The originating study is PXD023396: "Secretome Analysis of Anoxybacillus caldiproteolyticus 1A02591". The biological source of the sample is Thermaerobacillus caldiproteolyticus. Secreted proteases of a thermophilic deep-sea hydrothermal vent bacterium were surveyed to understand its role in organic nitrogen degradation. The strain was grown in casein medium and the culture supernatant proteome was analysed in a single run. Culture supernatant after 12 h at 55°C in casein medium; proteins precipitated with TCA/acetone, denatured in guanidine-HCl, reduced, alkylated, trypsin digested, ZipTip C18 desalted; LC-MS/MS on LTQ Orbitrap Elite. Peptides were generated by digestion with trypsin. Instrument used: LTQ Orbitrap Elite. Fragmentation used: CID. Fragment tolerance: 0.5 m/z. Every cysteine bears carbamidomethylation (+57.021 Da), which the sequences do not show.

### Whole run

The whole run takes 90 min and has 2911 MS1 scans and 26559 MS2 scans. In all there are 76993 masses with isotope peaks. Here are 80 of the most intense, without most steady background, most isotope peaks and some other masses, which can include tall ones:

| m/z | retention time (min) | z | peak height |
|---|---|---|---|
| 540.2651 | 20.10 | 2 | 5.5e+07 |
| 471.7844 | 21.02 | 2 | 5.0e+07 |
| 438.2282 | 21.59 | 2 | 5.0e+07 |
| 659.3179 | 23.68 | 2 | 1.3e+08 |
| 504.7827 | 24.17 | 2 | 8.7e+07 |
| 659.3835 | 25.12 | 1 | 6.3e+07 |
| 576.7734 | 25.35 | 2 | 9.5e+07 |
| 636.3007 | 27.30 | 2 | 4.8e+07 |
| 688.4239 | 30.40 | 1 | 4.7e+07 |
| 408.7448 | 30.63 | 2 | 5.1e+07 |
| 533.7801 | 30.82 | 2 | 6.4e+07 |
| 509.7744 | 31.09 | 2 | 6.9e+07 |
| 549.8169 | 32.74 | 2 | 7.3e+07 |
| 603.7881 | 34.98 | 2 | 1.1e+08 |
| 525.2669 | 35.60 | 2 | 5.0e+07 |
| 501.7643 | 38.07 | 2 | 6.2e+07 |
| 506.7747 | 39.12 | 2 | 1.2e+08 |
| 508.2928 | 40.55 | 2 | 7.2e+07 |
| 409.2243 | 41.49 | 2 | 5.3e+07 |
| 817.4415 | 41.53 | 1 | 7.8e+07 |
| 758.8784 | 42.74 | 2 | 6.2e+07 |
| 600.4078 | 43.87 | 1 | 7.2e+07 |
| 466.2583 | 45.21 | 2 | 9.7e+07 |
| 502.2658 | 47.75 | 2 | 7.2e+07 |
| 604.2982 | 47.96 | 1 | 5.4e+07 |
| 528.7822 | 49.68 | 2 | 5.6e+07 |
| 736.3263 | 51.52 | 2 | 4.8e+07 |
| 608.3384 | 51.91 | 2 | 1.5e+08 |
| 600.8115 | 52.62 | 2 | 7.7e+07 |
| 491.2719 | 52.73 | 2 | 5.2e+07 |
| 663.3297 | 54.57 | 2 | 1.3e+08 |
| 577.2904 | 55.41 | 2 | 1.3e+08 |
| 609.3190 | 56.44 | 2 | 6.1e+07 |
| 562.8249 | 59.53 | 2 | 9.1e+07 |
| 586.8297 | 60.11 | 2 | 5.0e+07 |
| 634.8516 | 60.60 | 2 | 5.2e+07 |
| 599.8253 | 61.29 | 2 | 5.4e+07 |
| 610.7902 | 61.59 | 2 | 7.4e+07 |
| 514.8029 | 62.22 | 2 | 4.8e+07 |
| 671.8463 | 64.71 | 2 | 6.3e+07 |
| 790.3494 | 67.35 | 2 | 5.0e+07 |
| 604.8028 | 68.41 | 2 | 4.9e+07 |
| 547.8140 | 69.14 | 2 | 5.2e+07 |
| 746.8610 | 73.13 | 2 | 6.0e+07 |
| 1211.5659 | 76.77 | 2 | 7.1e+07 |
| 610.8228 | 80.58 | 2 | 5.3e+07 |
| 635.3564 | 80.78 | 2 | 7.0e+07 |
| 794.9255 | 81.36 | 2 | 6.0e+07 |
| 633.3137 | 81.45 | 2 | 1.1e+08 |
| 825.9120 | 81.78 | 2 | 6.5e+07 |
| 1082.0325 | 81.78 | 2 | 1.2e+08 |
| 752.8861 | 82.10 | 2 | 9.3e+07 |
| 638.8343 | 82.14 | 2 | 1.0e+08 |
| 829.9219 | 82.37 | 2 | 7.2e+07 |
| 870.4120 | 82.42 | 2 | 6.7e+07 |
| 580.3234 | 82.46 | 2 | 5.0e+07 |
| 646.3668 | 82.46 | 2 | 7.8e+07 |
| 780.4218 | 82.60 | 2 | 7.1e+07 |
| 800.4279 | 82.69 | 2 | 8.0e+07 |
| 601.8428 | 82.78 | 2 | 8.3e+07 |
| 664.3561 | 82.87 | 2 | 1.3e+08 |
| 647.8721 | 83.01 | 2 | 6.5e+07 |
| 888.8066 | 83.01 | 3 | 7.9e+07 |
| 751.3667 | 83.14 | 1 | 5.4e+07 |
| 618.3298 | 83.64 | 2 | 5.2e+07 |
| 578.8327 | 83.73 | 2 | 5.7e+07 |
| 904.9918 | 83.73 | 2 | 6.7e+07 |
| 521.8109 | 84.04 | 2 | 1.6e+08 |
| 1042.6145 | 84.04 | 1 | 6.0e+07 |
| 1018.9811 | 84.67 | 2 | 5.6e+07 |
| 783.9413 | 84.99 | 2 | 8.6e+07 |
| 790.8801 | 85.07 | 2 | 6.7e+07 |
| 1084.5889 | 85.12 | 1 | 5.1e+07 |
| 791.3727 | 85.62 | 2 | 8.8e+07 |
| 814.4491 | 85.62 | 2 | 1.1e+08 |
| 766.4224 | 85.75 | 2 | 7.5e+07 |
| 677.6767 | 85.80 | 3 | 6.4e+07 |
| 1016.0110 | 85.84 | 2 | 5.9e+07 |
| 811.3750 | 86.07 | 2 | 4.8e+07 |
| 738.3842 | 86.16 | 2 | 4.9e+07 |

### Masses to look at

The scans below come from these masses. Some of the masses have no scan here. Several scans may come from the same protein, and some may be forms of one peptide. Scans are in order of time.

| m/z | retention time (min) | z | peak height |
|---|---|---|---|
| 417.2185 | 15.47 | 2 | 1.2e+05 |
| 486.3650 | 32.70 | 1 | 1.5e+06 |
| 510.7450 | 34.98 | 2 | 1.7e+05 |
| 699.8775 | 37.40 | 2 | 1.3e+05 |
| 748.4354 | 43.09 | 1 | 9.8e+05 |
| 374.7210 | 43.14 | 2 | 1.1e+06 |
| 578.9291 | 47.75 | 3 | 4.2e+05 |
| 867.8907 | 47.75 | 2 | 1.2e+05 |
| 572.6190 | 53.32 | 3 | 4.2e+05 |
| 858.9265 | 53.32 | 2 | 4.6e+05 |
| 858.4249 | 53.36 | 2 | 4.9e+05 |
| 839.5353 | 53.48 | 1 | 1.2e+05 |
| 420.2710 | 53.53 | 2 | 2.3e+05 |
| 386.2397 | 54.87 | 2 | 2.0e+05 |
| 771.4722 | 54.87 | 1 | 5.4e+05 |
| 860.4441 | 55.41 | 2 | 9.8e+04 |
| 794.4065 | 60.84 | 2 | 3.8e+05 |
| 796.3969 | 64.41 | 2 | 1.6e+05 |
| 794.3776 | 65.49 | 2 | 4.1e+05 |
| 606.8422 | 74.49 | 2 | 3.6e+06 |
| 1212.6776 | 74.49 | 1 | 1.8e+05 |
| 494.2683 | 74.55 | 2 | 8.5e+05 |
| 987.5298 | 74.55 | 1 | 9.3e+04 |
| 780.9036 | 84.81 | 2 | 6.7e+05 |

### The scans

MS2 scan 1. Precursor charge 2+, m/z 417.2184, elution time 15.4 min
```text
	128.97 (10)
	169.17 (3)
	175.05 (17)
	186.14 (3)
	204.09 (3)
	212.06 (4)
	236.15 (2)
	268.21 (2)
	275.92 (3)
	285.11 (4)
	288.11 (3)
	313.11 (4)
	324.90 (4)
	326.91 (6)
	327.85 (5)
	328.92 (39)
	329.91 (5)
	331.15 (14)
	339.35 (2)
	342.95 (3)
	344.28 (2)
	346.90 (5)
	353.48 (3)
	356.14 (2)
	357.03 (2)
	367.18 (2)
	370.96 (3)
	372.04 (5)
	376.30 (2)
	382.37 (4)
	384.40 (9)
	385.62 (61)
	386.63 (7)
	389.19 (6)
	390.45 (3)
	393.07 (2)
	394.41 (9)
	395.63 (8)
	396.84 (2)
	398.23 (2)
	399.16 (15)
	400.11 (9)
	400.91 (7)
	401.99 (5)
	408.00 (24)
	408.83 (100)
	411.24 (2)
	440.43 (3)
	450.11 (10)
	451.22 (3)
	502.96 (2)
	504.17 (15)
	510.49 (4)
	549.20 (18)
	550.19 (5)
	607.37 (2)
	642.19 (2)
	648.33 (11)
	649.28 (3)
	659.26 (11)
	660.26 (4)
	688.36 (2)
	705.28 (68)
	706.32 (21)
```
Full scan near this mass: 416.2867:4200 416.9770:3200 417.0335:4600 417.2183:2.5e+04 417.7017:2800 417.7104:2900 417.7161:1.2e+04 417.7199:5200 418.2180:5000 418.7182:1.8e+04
Fragment matches: y1 at 175.05 | y3 at 450.11 | y4 at 549.20 | y5 at 648.33 | y6 at 705.28 | b2 at 186.14 | b3 at 285.11 | b6 at 659.26 | b3-17 at 268.21 | b4-17 at 367.18 | b6-17 at 642.19 | parent-18^2 at 408.00 | y3 M+1 at 451.22 | y4 M+1 at 550.19 | y5 M+1 at 649.28 | b6 M+1 at 660.26 | y6 M+1 at 706.32
Best match: KGVVCDR
Reliability: strong

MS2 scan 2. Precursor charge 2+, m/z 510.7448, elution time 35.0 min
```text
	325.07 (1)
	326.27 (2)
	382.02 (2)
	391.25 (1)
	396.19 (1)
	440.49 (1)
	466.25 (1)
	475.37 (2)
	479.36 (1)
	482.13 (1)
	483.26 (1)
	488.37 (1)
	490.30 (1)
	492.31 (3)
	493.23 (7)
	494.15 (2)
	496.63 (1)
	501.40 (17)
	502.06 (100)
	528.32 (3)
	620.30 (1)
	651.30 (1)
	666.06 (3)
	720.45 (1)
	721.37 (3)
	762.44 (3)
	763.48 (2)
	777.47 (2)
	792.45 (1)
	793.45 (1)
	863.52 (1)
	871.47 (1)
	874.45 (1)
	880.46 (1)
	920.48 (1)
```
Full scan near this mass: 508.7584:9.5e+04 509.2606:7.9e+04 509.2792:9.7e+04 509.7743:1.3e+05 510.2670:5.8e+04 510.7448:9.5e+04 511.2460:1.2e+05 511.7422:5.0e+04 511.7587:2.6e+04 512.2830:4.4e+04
Fragment matches: y4 at 528.32 | y6 at 762.44 | b4 at 493.23 | parent-18^2 at 502.06 | b4 M+1 at 494.15 | y6 M+1 at 763.48
Best match: EEAYHMLK
Reliability: strong

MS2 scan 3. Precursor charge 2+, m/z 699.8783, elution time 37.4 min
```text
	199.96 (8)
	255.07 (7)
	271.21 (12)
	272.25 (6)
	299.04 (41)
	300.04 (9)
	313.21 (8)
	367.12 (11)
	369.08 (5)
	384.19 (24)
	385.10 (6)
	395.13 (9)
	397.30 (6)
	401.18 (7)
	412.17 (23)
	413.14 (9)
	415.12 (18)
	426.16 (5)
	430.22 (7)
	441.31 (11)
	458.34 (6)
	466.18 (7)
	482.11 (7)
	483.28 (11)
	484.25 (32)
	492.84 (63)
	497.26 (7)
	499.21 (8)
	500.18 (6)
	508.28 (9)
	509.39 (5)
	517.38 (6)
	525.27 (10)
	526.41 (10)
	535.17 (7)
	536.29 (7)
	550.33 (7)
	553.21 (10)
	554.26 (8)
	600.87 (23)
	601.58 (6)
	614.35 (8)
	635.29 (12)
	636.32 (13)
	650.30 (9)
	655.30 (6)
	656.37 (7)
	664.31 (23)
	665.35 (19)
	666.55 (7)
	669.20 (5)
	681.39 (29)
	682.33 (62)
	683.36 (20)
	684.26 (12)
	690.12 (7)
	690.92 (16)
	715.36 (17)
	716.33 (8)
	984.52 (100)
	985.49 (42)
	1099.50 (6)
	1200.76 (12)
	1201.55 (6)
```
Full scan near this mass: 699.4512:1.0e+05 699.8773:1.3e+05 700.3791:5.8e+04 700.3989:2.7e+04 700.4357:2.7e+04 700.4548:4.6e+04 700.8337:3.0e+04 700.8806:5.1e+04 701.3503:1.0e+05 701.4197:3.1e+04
Fragment matches: y4 at 517.38 | y5 at 614.35 | y6 at 715.36 | y9 at 984.52 | y9^2 at 492.84 | y10 at 1099.50 | y10^2 at 550.33 | y11^2 at 600.87 | y12^2 at 650.30 | b4 at 415.12 | y4-18 at 499.21 | b4-18 at 397.30 | a5 at 484.25 | a7 at 656.37 | parent-18^2 at 690.92 | y6 M+1 at 716.33 | y9 M+1 at 985.49
Best match: VVTDPGDTPLEKK
Reliability: very strong

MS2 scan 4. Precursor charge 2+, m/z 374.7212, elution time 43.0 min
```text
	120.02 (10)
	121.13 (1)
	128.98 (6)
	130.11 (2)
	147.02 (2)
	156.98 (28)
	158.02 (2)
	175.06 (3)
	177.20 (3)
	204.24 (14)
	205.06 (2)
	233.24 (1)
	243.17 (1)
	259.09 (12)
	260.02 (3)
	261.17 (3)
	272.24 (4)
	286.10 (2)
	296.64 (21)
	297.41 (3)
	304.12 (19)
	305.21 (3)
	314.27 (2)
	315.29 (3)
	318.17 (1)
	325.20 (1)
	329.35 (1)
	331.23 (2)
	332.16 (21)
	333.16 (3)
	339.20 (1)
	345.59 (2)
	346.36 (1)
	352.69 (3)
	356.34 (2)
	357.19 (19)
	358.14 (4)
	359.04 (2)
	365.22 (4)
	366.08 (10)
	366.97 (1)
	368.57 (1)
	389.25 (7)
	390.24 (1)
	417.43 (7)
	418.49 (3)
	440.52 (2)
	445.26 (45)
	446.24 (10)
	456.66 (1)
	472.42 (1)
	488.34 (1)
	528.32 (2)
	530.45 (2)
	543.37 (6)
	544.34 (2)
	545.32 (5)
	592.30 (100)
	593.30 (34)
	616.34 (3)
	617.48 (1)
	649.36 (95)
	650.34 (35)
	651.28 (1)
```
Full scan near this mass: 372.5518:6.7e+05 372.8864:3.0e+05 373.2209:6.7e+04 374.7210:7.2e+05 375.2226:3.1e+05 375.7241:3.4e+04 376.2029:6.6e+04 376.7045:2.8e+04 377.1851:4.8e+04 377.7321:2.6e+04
Fragment matches: y1 at 147.02 | y2 at 204.24 | y3 at 332.16 | y4 at 445.26 | y5 at 592.30 | y5^2 at 296.64 | y6 at 649.36 | b2 at 156.98 | b3 at 304.12 | b5 at 545.32 | b3-18 at 286.10 | b5-17 at 528.32 | a4 at 389.25 | F immonium at 120.02 | y4 M+1 at 446.24 | y5 M+1 at 593.30 | y6 M+1 at 650.34
Best match: VGFIQGK
Reliability: very strong

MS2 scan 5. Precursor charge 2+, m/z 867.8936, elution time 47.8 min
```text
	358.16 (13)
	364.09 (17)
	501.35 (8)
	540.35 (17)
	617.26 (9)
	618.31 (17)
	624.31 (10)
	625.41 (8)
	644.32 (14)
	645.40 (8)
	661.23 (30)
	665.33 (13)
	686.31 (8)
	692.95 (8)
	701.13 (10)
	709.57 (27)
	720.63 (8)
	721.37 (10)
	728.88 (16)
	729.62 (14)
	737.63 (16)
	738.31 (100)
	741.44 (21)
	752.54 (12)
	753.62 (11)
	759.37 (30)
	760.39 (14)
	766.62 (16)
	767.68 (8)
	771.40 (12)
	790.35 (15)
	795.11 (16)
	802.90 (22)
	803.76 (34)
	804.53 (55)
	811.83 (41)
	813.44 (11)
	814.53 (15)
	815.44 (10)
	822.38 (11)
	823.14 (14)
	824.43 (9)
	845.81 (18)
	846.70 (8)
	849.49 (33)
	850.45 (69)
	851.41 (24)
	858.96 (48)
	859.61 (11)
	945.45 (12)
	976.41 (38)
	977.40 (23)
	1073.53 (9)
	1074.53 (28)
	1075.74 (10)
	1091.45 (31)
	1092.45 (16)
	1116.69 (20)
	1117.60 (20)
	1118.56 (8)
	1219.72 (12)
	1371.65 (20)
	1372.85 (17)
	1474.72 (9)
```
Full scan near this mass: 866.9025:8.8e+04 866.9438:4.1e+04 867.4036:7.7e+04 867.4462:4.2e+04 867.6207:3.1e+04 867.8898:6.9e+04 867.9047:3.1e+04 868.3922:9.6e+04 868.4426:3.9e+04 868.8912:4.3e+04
Fragment matches: y3 at 364.09 | y4 at 501.35 | y5 at 661.23 | y6 at 790.35 | y7 at 976.41 | y8 at 1091.45 | y11^2 at 709.57 | y12 at 1474.72 | y12^2 at 738.31 | y13^2 at 811.83 | b6 at 644.32 | b7 at 759.37 | b8 at 945.45 | b9 at 1074.53 | b11 at 1371.65 | b11^2 at 686.31 | b7-18 at 741.44 | parent-18^2 at 858.96 | b6 M+1 at 645.40 | b7 M+1 at 760.39 | y7 M+1 at 977.40 | y8 M+1 at 1092.45
Best match: IFGPTKDWECHCGK
Reliability: very strong

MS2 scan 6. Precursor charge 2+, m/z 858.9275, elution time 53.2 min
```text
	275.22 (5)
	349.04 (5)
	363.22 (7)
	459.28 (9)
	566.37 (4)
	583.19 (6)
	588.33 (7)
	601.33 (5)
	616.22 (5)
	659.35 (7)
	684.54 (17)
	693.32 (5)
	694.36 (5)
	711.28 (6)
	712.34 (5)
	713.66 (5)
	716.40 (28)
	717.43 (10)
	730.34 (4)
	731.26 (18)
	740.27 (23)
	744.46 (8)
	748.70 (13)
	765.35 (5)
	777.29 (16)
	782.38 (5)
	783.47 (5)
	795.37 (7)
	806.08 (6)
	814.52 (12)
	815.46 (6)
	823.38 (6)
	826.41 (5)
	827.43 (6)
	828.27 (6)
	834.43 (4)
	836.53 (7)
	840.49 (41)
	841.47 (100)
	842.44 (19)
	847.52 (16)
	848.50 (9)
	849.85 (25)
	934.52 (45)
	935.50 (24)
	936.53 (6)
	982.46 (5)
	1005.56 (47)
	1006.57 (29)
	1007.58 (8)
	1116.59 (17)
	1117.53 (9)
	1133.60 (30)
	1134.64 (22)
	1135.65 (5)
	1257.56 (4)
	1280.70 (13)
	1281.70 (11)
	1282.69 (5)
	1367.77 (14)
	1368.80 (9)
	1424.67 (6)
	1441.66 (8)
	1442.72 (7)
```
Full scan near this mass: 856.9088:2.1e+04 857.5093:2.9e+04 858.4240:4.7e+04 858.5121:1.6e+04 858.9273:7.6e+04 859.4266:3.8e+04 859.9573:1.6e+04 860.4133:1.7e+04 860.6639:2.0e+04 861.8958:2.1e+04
Fragment matches: y2 at 275.22 | y4 at 459.28 | y5 at 588.33 | y6 at 659.35 | y7 at 716.40 | y8 at 847.52 | y9 at 934.52 | y10 at 1005.56 | y11 at 1133.60 | y12 at 1280.70 | y13 at 1367.77 | y13^2 at 684.54 | y14^2 at 748.70 | b3 at 349.04 | b5 at 583.19 | b6 at 711.28 | b7 at 782.38 | b12 at 1257.56 | b14 at 1441.66 | y11-17 at 1116.59 | b5-17 at 566.37 | b6-18 at 693.32 | b6-17 at 694.36 | b7-17 at 765.35 | b9-18 at 982.46 | b14-17 at 1424.67 | y7 M+1 at 717.43 | y8 M+1 at 848.50 | y9 M+1 at 935.50 | y10 M+1 at 1006.57 | y11-17 M+1 at 1117.53 | y11 M+1 at 1134.64 | y12 M+1 at 1281.70 | y13 M+1 at 1368.80 | b14 M+1 at 1442.72
Best match: YGQSFQASMGAEAIKK picked at isotope +1
Reliability: very strong

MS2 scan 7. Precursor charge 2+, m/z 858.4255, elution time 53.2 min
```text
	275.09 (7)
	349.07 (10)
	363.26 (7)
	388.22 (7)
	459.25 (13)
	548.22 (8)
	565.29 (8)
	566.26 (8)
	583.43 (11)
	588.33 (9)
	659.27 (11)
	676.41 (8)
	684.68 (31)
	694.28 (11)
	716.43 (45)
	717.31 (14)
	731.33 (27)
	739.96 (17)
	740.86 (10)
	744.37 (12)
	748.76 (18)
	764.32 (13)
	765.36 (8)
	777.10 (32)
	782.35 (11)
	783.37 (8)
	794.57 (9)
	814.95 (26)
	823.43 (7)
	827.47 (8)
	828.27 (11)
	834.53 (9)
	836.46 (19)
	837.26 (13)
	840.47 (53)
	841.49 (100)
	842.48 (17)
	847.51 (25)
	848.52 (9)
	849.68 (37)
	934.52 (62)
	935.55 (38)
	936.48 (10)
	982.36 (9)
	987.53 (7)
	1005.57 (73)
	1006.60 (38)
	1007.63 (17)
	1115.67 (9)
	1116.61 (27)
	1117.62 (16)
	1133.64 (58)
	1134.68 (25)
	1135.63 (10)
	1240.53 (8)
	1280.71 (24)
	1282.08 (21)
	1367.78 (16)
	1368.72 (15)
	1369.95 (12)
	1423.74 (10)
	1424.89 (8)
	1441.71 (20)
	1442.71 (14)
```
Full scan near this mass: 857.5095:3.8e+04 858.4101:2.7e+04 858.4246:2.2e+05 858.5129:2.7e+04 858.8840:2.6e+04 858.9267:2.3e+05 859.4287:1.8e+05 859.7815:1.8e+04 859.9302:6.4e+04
Fragment matches: y2 at 275.09 | y3 at 388.22 | y5 at 588.33 | y7 at 716.43 | y8 at 847.51 | y9 at 934.52 | y10 at 1005.57 | y11 at 1133.64 | y12 at 1280.71 | y13 at 1367.78 | y13^2 at 684.68 | y15^2 at 777.10 | b3 at 349.07 | b5 at 583.43 | b7 at 782.35 | b14 at 1441.71 | y10-18 at 987.53 | y11-17 at 1116.61 | b5-18 at 565.29 | b6-17 at 694.28 | b7-18 at 764.32 | b9-18 at 982.36 | b12-17 at 1240.53 | b14-18 at 1423.74 | parent-18^2 at 849.68 | y7 M+1 at 717.31 | y8 M+1 at 848.52 | y9 M+1 at 935.55 | y10 M+1 at 1006.60 | y11-17 M+1 at 1117.62 | y11 M+1 at 1134.68 | y13 M+1 at 1368.72 | b14-18 M+1 at 1424.89 | b14 M+1 at 1442.71
Best match: YGQSFQASMGAEAIKK
Reliability: very strong

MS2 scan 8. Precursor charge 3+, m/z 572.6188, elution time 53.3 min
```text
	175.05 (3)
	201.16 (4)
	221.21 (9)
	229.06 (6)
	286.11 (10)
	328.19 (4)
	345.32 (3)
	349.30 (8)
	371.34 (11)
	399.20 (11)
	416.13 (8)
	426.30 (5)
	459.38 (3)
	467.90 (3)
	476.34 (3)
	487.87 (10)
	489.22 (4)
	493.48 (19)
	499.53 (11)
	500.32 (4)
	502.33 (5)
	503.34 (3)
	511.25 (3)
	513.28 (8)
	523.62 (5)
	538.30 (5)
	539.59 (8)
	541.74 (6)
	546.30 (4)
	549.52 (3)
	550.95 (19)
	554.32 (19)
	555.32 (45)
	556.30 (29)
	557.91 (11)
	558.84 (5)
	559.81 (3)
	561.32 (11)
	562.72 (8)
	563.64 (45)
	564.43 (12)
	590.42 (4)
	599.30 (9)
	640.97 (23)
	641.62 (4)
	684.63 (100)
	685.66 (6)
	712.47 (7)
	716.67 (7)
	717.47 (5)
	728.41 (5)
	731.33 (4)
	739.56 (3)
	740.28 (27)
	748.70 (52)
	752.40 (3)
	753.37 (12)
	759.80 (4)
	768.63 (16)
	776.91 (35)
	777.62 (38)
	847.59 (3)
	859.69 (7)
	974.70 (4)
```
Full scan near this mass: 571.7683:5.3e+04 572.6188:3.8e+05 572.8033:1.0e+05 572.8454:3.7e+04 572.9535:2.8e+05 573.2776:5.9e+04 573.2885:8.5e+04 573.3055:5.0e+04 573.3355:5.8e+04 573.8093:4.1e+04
The same neutral mass as scan 7, at another charge and at about the same time. The peaks in common include that scan's b3, y8, y13^2 and y15^2.
Fragment matches: y4 at 459.38 | y8 at 847.59 | y9^2 at 467.90 | y12^2 at 640.97 | y13^2 at 684.63 | y14^2 at 748.70 | y14^3 at 499.53 | y15^2 at 776.91 | b2 at 221.21 | b3 at 349.30 | y3-17 at 371.34
Best match: YGQSFQASMGAEAIKK
Reliability: very strong

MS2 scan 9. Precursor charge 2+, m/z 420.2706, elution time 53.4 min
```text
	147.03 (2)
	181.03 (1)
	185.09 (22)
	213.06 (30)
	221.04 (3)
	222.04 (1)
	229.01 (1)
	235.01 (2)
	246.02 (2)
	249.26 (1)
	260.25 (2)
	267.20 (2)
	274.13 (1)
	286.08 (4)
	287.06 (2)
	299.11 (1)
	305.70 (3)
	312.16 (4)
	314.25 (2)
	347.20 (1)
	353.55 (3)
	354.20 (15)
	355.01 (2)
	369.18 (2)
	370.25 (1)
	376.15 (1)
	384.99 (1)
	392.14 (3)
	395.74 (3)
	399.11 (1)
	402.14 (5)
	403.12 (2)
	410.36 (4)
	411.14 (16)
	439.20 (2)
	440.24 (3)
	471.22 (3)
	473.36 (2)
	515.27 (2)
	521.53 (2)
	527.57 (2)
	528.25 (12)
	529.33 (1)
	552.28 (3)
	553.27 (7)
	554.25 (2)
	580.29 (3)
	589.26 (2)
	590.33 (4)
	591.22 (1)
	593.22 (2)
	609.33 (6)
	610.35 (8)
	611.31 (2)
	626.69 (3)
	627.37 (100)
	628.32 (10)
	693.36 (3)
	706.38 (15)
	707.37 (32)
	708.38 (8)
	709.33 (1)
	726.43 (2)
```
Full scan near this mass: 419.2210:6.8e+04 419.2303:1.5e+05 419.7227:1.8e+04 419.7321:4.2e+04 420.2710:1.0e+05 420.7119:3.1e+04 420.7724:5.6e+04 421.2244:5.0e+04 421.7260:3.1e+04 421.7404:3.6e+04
Fragment matches: y4 at 471.22 | y5 at 528.25 | y6 at 627.37 | b2 at 213.06 | b3 at 312.16 | b4 at 369.18 | b6 at 580.29 | b7 at 693.36 | y6-18 at 609.33 | y6-17 at 610.35 | a2 at 185.09 | a6 at 552.28 | parent-18^2 at 411.14 | y5 M+1 at 529.33 | y6-17 M+1 at 611.31 | y6 M+1 at 628.32
Best match: IVVGPNLK
Reliability: very strong

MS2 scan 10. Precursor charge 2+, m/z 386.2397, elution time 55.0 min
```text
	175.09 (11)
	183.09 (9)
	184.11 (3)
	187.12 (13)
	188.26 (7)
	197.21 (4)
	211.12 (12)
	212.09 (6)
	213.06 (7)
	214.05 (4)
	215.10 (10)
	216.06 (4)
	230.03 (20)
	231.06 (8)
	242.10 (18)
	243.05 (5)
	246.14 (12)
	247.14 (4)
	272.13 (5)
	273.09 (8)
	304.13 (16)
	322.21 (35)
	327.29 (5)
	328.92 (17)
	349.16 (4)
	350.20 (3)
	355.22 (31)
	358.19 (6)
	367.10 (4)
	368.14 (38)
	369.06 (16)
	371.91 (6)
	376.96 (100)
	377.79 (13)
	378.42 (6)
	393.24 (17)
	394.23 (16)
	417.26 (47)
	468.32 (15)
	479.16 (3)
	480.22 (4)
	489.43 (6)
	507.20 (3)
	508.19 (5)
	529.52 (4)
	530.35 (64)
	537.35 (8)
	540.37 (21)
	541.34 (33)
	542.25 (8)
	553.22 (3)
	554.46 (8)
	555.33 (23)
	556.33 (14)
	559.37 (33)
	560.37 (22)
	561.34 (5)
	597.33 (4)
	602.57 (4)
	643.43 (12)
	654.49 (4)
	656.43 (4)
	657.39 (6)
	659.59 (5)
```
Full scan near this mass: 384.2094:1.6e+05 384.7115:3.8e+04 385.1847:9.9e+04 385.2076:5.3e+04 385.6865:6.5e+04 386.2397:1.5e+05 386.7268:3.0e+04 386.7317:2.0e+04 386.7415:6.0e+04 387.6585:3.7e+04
Fragment matches: y1 at 175.09 | y2 at 304.13 | y3 at 417.26 | y4 at 530.35 | y5 at 643.43 | y5^2 at 322.21 | b3 at 242.10 | b4 at 355.22 | b5 at 468.32 | b6 at 597.33 | a4 at 327.29 | parent-18^2 at 376.96
Best match: GAILLER
Reliability: very strong

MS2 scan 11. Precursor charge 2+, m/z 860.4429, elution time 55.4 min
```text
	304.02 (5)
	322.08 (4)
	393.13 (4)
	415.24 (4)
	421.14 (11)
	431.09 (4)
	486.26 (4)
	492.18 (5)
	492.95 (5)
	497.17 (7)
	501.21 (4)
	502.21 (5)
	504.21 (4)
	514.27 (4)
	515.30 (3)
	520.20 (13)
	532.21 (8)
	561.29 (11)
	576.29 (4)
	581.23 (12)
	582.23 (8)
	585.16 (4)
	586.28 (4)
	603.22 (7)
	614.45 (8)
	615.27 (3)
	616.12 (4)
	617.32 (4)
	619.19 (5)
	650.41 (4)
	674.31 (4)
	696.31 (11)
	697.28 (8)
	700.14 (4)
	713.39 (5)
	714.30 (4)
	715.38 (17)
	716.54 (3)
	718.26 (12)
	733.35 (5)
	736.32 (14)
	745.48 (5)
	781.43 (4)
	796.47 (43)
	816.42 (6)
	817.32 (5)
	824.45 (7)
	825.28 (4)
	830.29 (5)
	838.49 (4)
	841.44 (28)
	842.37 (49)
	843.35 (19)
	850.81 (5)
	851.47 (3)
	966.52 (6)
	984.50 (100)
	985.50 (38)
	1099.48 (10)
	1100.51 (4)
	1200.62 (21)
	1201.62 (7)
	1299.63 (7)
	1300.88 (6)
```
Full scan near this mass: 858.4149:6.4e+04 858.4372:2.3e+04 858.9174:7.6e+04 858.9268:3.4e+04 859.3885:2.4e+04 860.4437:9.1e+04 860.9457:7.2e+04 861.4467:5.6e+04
Against scan 3, this peptide measures about 321.13 Da heavier. Shared peaks include that scan's y5, y6, y9, y10 and y12^2. Shifted by that mass: scan 3's b4 to 736.32 (b7 here).
Fragment matches: y5 at 614.45 | y6 at 715.38 | y7 at 830.29 | y9 at 984.50 | y10 at 1099.48 | y11 at 1200.62 | y12 at 1299.63 | y12^2 at 650.41 | y14^2 at 781.43 | b3 at 322.08 | b4 at 421.14 | b5 at 520.20 | b7 at 736.32 | y9-18 at 966.52 | b3-18 at 304.02 | b5-18 at 502.21 | b6-18 at 603.22 | b7-18 at 718.26 | a4 at 393.13 | a5 at 492.18 | parent-18^2 at 851.47 | y5 M+1 at 615.27 | y6 M+1 at 716.54 | y9 M+1 at 985.50 | y10 M+1 at 1100.51 | y11 M+1 at 1201.62
Best match: ASYVVTDPGDTPLEKK
Reliability: very strong

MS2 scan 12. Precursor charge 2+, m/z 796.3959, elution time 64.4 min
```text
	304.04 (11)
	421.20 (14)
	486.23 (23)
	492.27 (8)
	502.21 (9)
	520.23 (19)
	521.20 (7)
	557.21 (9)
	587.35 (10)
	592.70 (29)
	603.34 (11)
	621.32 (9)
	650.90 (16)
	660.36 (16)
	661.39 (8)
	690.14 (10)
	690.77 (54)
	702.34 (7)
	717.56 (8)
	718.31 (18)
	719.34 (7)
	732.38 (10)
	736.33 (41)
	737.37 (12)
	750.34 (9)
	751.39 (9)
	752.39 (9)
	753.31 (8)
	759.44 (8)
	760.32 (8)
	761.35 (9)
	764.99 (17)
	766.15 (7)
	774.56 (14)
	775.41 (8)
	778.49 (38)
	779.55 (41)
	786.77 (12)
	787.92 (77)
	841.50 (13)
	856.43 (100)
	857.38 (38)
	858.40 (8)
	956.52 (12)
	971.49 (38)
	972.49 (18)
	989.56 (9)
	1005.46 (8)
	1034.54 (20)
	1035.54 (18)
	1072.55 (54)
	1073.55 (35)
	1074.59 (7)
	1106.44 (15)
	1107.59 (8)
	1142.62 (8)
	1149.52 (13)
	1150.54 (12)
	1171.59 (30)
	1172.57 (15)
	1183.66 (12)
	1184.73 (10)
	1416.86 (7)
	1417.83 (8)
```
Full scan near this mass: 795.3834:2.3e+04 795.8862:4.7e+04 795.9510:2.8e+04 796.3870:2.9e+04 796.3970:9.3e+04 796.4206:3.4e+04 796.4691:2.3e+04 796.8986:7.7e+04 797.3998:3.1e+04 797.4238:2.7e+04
Against scan 11, the neutral mass is about 128.09 Da lighter. Shared peaks include that scan's b4, b5 and b7. Shifted by that mass: scan 11's y6 to 587.35 (y5 here), y7 to 702.34 (y6 here), y9 to 856.43 (y8 here), y10 to 971.49 (y9 here), y11 to 1072.55 (y10 here).
Fragment matches: y5 at 587.35 | y6 at 702.34 | y7 at 759.44 | y8 at 856.43 | y9 at 971.49 | y10 at 1072.55 | y11 at 1171.59 | y13^2 at 717.56 | y14^2 at 761.35 | b4 at 421.20 | b5 at 520.23 | b6 at 621.32 | b7 at 736.33 | b10 at 1005.46 | b11 at 1106.44 | b3-18 at 304.04 | b5-18 at 502.21 | b6-18 at 603.34 | b7-18 at 718.31 | a5 at 492.27 | y4 or y9^2 at 486.23 | b5 M+1 at 521.20 | b7 M+1 at 737.37 | y8 M+1 at 857.38 | y9 M+1 at 972.49 | y10 M+1 at 1073.55 | b11 M+1 at 1107.59 | y11 M+1 at 1172.57
Best match: ASYVVTDPGDTPLEK
Reliability: very strong

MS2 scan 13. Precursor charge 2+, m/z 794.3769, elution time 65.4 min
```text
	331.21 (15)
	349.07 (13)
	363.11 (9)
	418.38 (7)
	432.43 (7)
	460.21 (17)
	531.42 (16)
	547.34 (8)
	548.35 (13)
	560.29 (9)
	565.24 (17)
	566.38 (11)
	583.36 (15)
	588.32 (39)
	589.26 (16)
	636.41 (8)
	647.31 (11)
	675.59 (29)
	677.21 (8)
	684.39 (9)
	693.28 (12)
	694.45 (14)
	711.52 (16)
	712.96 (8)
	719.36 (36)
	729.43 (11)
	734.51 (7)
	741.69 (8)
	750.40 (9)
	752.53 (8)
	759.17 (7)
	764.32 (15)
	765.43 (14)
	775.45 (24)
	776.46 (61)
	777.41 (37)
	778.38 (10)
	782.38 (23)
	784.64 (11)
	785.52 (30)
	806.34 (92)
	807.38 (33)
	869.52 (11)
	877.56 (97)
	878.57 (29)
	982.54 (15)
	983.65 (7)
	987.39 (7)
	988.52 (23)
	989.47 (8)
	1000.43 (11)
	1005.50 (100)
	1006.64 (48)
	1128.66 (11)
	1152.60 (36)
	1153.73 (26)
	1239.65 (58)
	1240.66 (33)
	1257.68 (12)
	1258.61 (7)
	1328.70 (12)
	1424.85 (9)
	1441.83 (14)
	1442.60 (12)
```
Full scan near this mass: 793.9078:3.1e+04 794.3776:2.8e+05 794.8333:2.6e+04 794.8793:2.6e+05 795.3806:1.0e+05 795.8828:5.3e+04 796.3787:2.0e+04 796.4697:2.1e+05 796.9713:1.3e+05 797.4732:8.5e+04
Compared with scan 8, this peptide measures about 128.10 Da lighter. The peaks in common include scan 8's b3. Moved by the same mass, divided by the ion's charge: scan 8's y4 to 331.21 (y3 here), y8 to 719.36 (y7 here), y14^2 to 684.39 (y13^2 here), y15^2 to 712.96 (y14^2 here).
Fragment matches: y3 at 331.21 | y4 at 460.21 | y5 at 531.42 | y6 at 588.32 | y7 at 719.36 | y8 at 806.34 | y9 at 877.56 | y10 at 1005.50 | y11 at 1152.60 | y12 at 1239.65 | y13^2 at 684.39 | y14 at 1424.85 | y14^2 at 712.96 | b3 at 349.07 | b5 at 583.36 | b7 at 782.38 | b8 at 869.52 | b9 at 1000.43 | b12 at 1257.68 | b13 at 1328.70 | y10-18 at 987.39 | y10-17 at 988.52 | b4-18 at 418.38 | b5-18 at 565.24 | b6-18 at 693.28 | b6-17 at 694.45 | b7-18 at 764.32 | parent-18^2 at 785.52 | y6 M+1 at 589.26 | y8 M+1 at 807.38 | y9 M+1 at 878.57 | y10-17 M+1 at 989.47 | y10 M+1 at 1006.64 | y11 M+1 at 1153.73 | y12 M+1 at 1240.66 | b12 M+1 at 1258.61
Best match: YGQSFQASMGAEAIK
Reliability: very strong

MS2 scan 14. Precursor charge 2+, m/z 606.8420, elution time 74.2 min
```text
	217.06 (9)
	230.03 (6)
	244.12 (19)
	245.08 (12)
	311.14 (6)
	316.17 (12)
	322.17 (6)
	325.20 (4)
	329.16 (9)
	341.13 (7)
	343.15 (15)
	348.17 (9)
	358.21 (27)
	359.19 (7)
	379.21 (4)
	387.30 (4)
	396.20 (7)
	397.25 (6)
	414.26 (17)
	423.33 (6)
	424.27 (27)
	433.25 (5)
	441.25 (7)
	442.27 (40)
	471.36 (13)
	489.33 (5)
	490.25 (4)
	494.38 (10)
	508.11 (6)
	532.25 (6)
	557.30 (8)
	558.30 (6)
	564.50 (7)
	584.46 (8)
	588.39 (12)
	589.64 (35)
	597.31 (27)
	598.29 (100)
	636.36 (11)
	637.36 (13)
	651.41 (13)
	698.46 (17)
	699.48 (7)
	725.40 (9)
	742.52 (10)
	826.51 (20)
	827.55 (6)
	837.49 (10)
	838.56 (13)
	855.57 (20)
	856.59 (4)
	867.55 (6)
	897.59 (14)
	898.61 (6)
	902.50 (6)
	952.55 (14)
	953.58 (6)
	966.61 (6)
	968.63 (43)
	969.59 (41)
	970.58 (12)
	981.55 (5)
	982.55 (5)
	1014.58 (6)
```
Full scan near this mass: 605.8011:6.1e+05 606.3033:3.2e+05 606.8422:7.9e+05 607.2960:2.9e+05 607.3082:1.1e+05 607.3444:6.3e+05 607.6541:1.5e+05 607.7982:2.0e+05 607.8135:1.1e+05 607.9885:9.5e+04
Fragment matches: y2 at 244.12 | y3 at 358.21 | y4 at 471.36 | y5 at 584.46 | y6 at 698.46 | y7 at 826.51 | y8 at 897.59 | y9 at 968.63 | b3 at 316.17 | b4 at 387.30 | b7 at 742.52 | b8 at 855.57 | b7-17 at 725.40 | b8-18 at 837.49 | b8-17 at 838.56 | b9-17 at 952.55 | a2 at 217.06 | parent-18^2 at 598.29 | y6 M+1 at 699.48 | b8 M+1 at 856.59 | y8 M+1 at 898.61 | b9-17 M+1 at 953.58
Best match: MLAAQNILNPK
Reliability: very strong

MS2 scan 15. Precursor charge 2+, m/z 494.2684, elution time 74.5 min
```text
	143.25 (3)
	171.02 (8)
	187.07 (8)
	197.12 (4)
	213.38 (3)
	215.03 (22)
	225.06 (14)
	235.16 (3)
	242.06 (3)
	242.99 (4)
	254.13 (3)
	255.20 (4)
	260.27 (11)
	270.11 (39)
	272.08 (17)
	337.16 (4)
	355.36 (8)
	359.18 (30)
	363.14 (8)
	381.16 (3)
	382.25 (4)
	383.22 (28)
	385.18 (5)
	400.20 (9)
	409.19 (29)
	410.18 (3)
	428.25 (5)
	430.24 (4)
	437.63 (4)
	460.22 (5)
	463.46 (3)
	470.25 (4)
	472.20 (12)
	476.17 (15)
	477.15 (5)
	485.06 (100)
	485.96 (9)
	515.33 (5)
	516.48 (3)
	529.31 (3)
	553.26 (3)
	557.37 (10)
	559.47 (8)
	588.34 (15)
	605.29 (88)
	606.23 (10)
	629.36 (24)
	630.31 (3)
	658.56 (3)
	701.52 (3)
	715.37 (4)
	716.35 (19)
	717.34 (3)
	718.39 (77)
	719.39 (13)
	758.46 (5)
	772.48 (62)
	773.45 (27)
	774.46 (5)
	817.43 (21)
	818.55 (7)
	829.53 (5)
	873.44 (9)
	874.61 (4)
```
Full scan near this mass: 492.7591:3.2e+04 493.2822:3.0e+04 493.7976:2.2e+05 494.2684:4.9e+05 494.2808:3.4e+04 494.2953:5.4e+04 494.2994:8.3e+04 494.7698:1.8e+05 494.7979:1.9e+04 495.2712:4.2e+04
Fragment matches: y2 at 272.08 | y3 at 359.18 | y5 at 605.29 | y6 at 718.39 | y7 at 817.43 | y7^2 at 409.19 | b2 at 171.02 | b3 at 270.11 | b4 at 383.22 | b6 at 629.36 | b7 at 716.35 | y2-18 at 254.13 | y2-17 at 255.20 | y4-18 at 472.20 | y7-18^2 at 400.20 | a2 at 143.25 | a5 at 470.25 | parent-18^2 at 485.06 | y5 M+1 at 606.23 | b6 M+1 at 630.31 | b7 M+1 at 717.34 | y6 M+1 at 719.39 | y7 M+1 at 818.55
Best match: GLVLDMSPR
Reliability: very strong

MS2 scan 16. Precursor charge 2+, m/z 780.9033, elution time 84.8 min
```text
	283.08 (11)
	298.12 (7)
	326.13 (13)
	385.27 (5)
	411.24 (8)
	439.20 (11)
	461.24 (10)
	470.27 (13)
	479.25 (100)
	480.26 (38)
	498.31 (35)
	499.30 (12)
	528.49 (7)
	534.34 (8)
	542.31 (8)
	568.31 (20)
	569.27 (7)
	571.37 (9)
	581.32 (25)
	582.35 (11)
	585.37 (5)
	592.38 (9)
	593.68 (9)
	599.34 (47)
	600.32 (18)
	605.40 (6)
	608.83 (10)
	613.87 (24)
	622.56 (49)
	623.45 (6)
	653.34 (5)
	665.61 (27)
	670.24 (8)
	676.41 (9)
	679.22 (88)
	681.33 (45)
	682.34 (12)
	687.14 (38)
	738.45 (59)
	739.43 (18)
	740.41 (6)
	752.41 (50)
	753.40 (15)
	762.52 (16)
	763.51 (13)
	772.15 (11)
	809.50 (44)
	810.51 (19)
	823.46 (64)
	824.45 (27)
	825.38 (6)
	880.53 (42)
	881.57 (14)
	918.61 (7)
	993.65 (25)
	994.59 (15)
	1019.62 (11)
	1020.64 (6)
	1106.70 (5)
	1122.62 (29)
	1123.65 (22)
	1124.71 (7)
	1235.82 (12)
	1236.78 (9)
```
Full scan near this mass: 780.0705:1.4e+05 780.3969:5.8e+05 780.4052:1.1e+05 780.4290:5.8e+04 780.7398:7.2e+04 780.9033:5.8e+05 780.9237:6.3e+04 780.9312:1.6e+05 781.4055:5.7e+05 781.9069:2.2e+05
Fragment matches: y4 at 542.31 | y6 at 738.45 | y7 at 809.50 | y8 at 880.53 | y9 at 993.65 | y10 at 1122.62 | y11 at 1235.82 | y12^2 at 687.14 | b3 at 326.13 | b4 at 439.20 | b5 at 568.31 | b6 at 681.33 | b7 at 752.41 | b8 at 823.46 | b10 at 1019.62 | b11 at 1106.70 | b12^2 at 622.56 | a3 at 298.12 | a4 at 411.24 | a6 at 653.34 | parent-18^2 at 772.15 | b5 M+1 at 569.27 | b6 M+1 at 682.34 | y6 M+1 at 739.43 | b7 M+1 at 753.40 | y7 M+1 at 810.51 | b8 M+1 at 824.45 | y8 M+1 at 881.57 | y9 M+1 at 994.59 | b10 M+1 at 1020.64 | y10 M+1 at 1123.65 | y11 M+1 at 1236.78
Best match: MGHIELAAPVSHIW
Reliability: very strong

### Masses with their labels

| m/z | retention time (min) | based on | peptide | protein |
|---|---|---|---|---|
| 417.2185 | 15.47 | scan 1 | KGVVCDR | rpoC |
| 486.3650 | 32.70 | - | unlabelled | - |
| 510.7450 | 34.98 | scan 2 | EEAYHMLK | Ethylmalonyl-CoA decarboxylase (A0A7V9Z4Y3) |
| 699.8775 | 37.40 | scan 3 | VVTDPGDTPLEKK | rpoC |
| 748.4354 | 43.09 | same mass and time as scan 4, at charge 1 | VGFIQGK | Ethylmalonyl-CoA decarboxylase (A0A7V9Z4Y3) |
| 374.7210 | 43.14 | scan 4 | VGFIQGK | Ethylmalonyl-CoA decarboxylase (A0A7V9Z4Y3) |
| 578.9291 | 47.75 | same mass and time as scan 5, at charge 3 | IFGPTKDWECHCGK | rpoC |
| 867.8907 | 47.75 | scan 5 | IFGPTKDWECHCGK | rpoC |
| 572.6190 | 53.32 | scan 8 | YGQSFQASMGAEAIKK | rpoC |
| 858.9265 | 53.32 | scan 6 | YGQSFQASMGAEAIKK picked at isotope +1 | rpoC |
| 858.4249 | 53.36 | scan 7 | YGQSFQASMGAEAIKK | rpoC |
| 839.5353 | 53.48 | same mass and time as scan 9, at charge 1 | IVVGPNLK | rpoC |
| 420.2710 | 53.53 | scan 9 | IVVGPNLK | rpoC |
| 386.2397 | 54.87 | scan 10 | GAILLER | Ethylmalonyl-CoA decarboxylase (A0A7V9Z4Y3) |
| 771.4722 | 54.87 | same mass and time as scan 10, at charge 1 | GAILLER | Ethylmalonyl-CoA decarboxylase (A0A7V9Z4Y3) |
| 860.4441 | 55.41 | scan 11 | ASYVVTDPGDTPLEKK | rpoC |
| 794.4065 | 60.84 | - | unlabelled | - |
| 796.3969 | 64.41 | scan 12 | ASYVVTDPGDTPLEK | rpoC |
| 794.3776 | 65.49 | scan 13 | YGQSFQASMGAEAIK | rpoC |
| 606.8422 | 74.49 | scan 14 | MLAAQNILNPK | rpoC |
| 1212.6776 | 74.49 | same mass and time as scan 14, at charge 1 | MLAAQNILNPK | rpoC |
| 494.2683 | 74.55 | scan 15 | GLVLDMSPR | rpoC |
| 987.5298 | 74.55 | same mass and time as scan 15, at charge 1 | GLVLDMSPR | rpoC |
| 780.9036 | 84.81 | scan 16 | MGHIELAAPVSHIW | rpoC |

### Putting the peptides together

- Scans 1, 3, 5, 6, 7, 8, 9, 11, 12, 13, 14, 15 and 16: 11 peptides of DNA-directed RNA polymerase subunit beta' (rpoC, A0A7V9Z9X7, Thermaerobacillus caldiproteolyticus). These scans cover residues 51-64, 71-77, 92-105, 115-123, 132-147, 162-177, 344-351 and 473-483 of its 1200 residues.
- Scans 2, 4 and 10: 3 peptides of Ethylmalonyl-CoA decarboxylase (HNR31_000866, A0A7V9Z4Y3, Thermaerobacillus caldiproteolyticus). These scans cover residues 2-8, 77-84 and 130-136 of its 254 residues.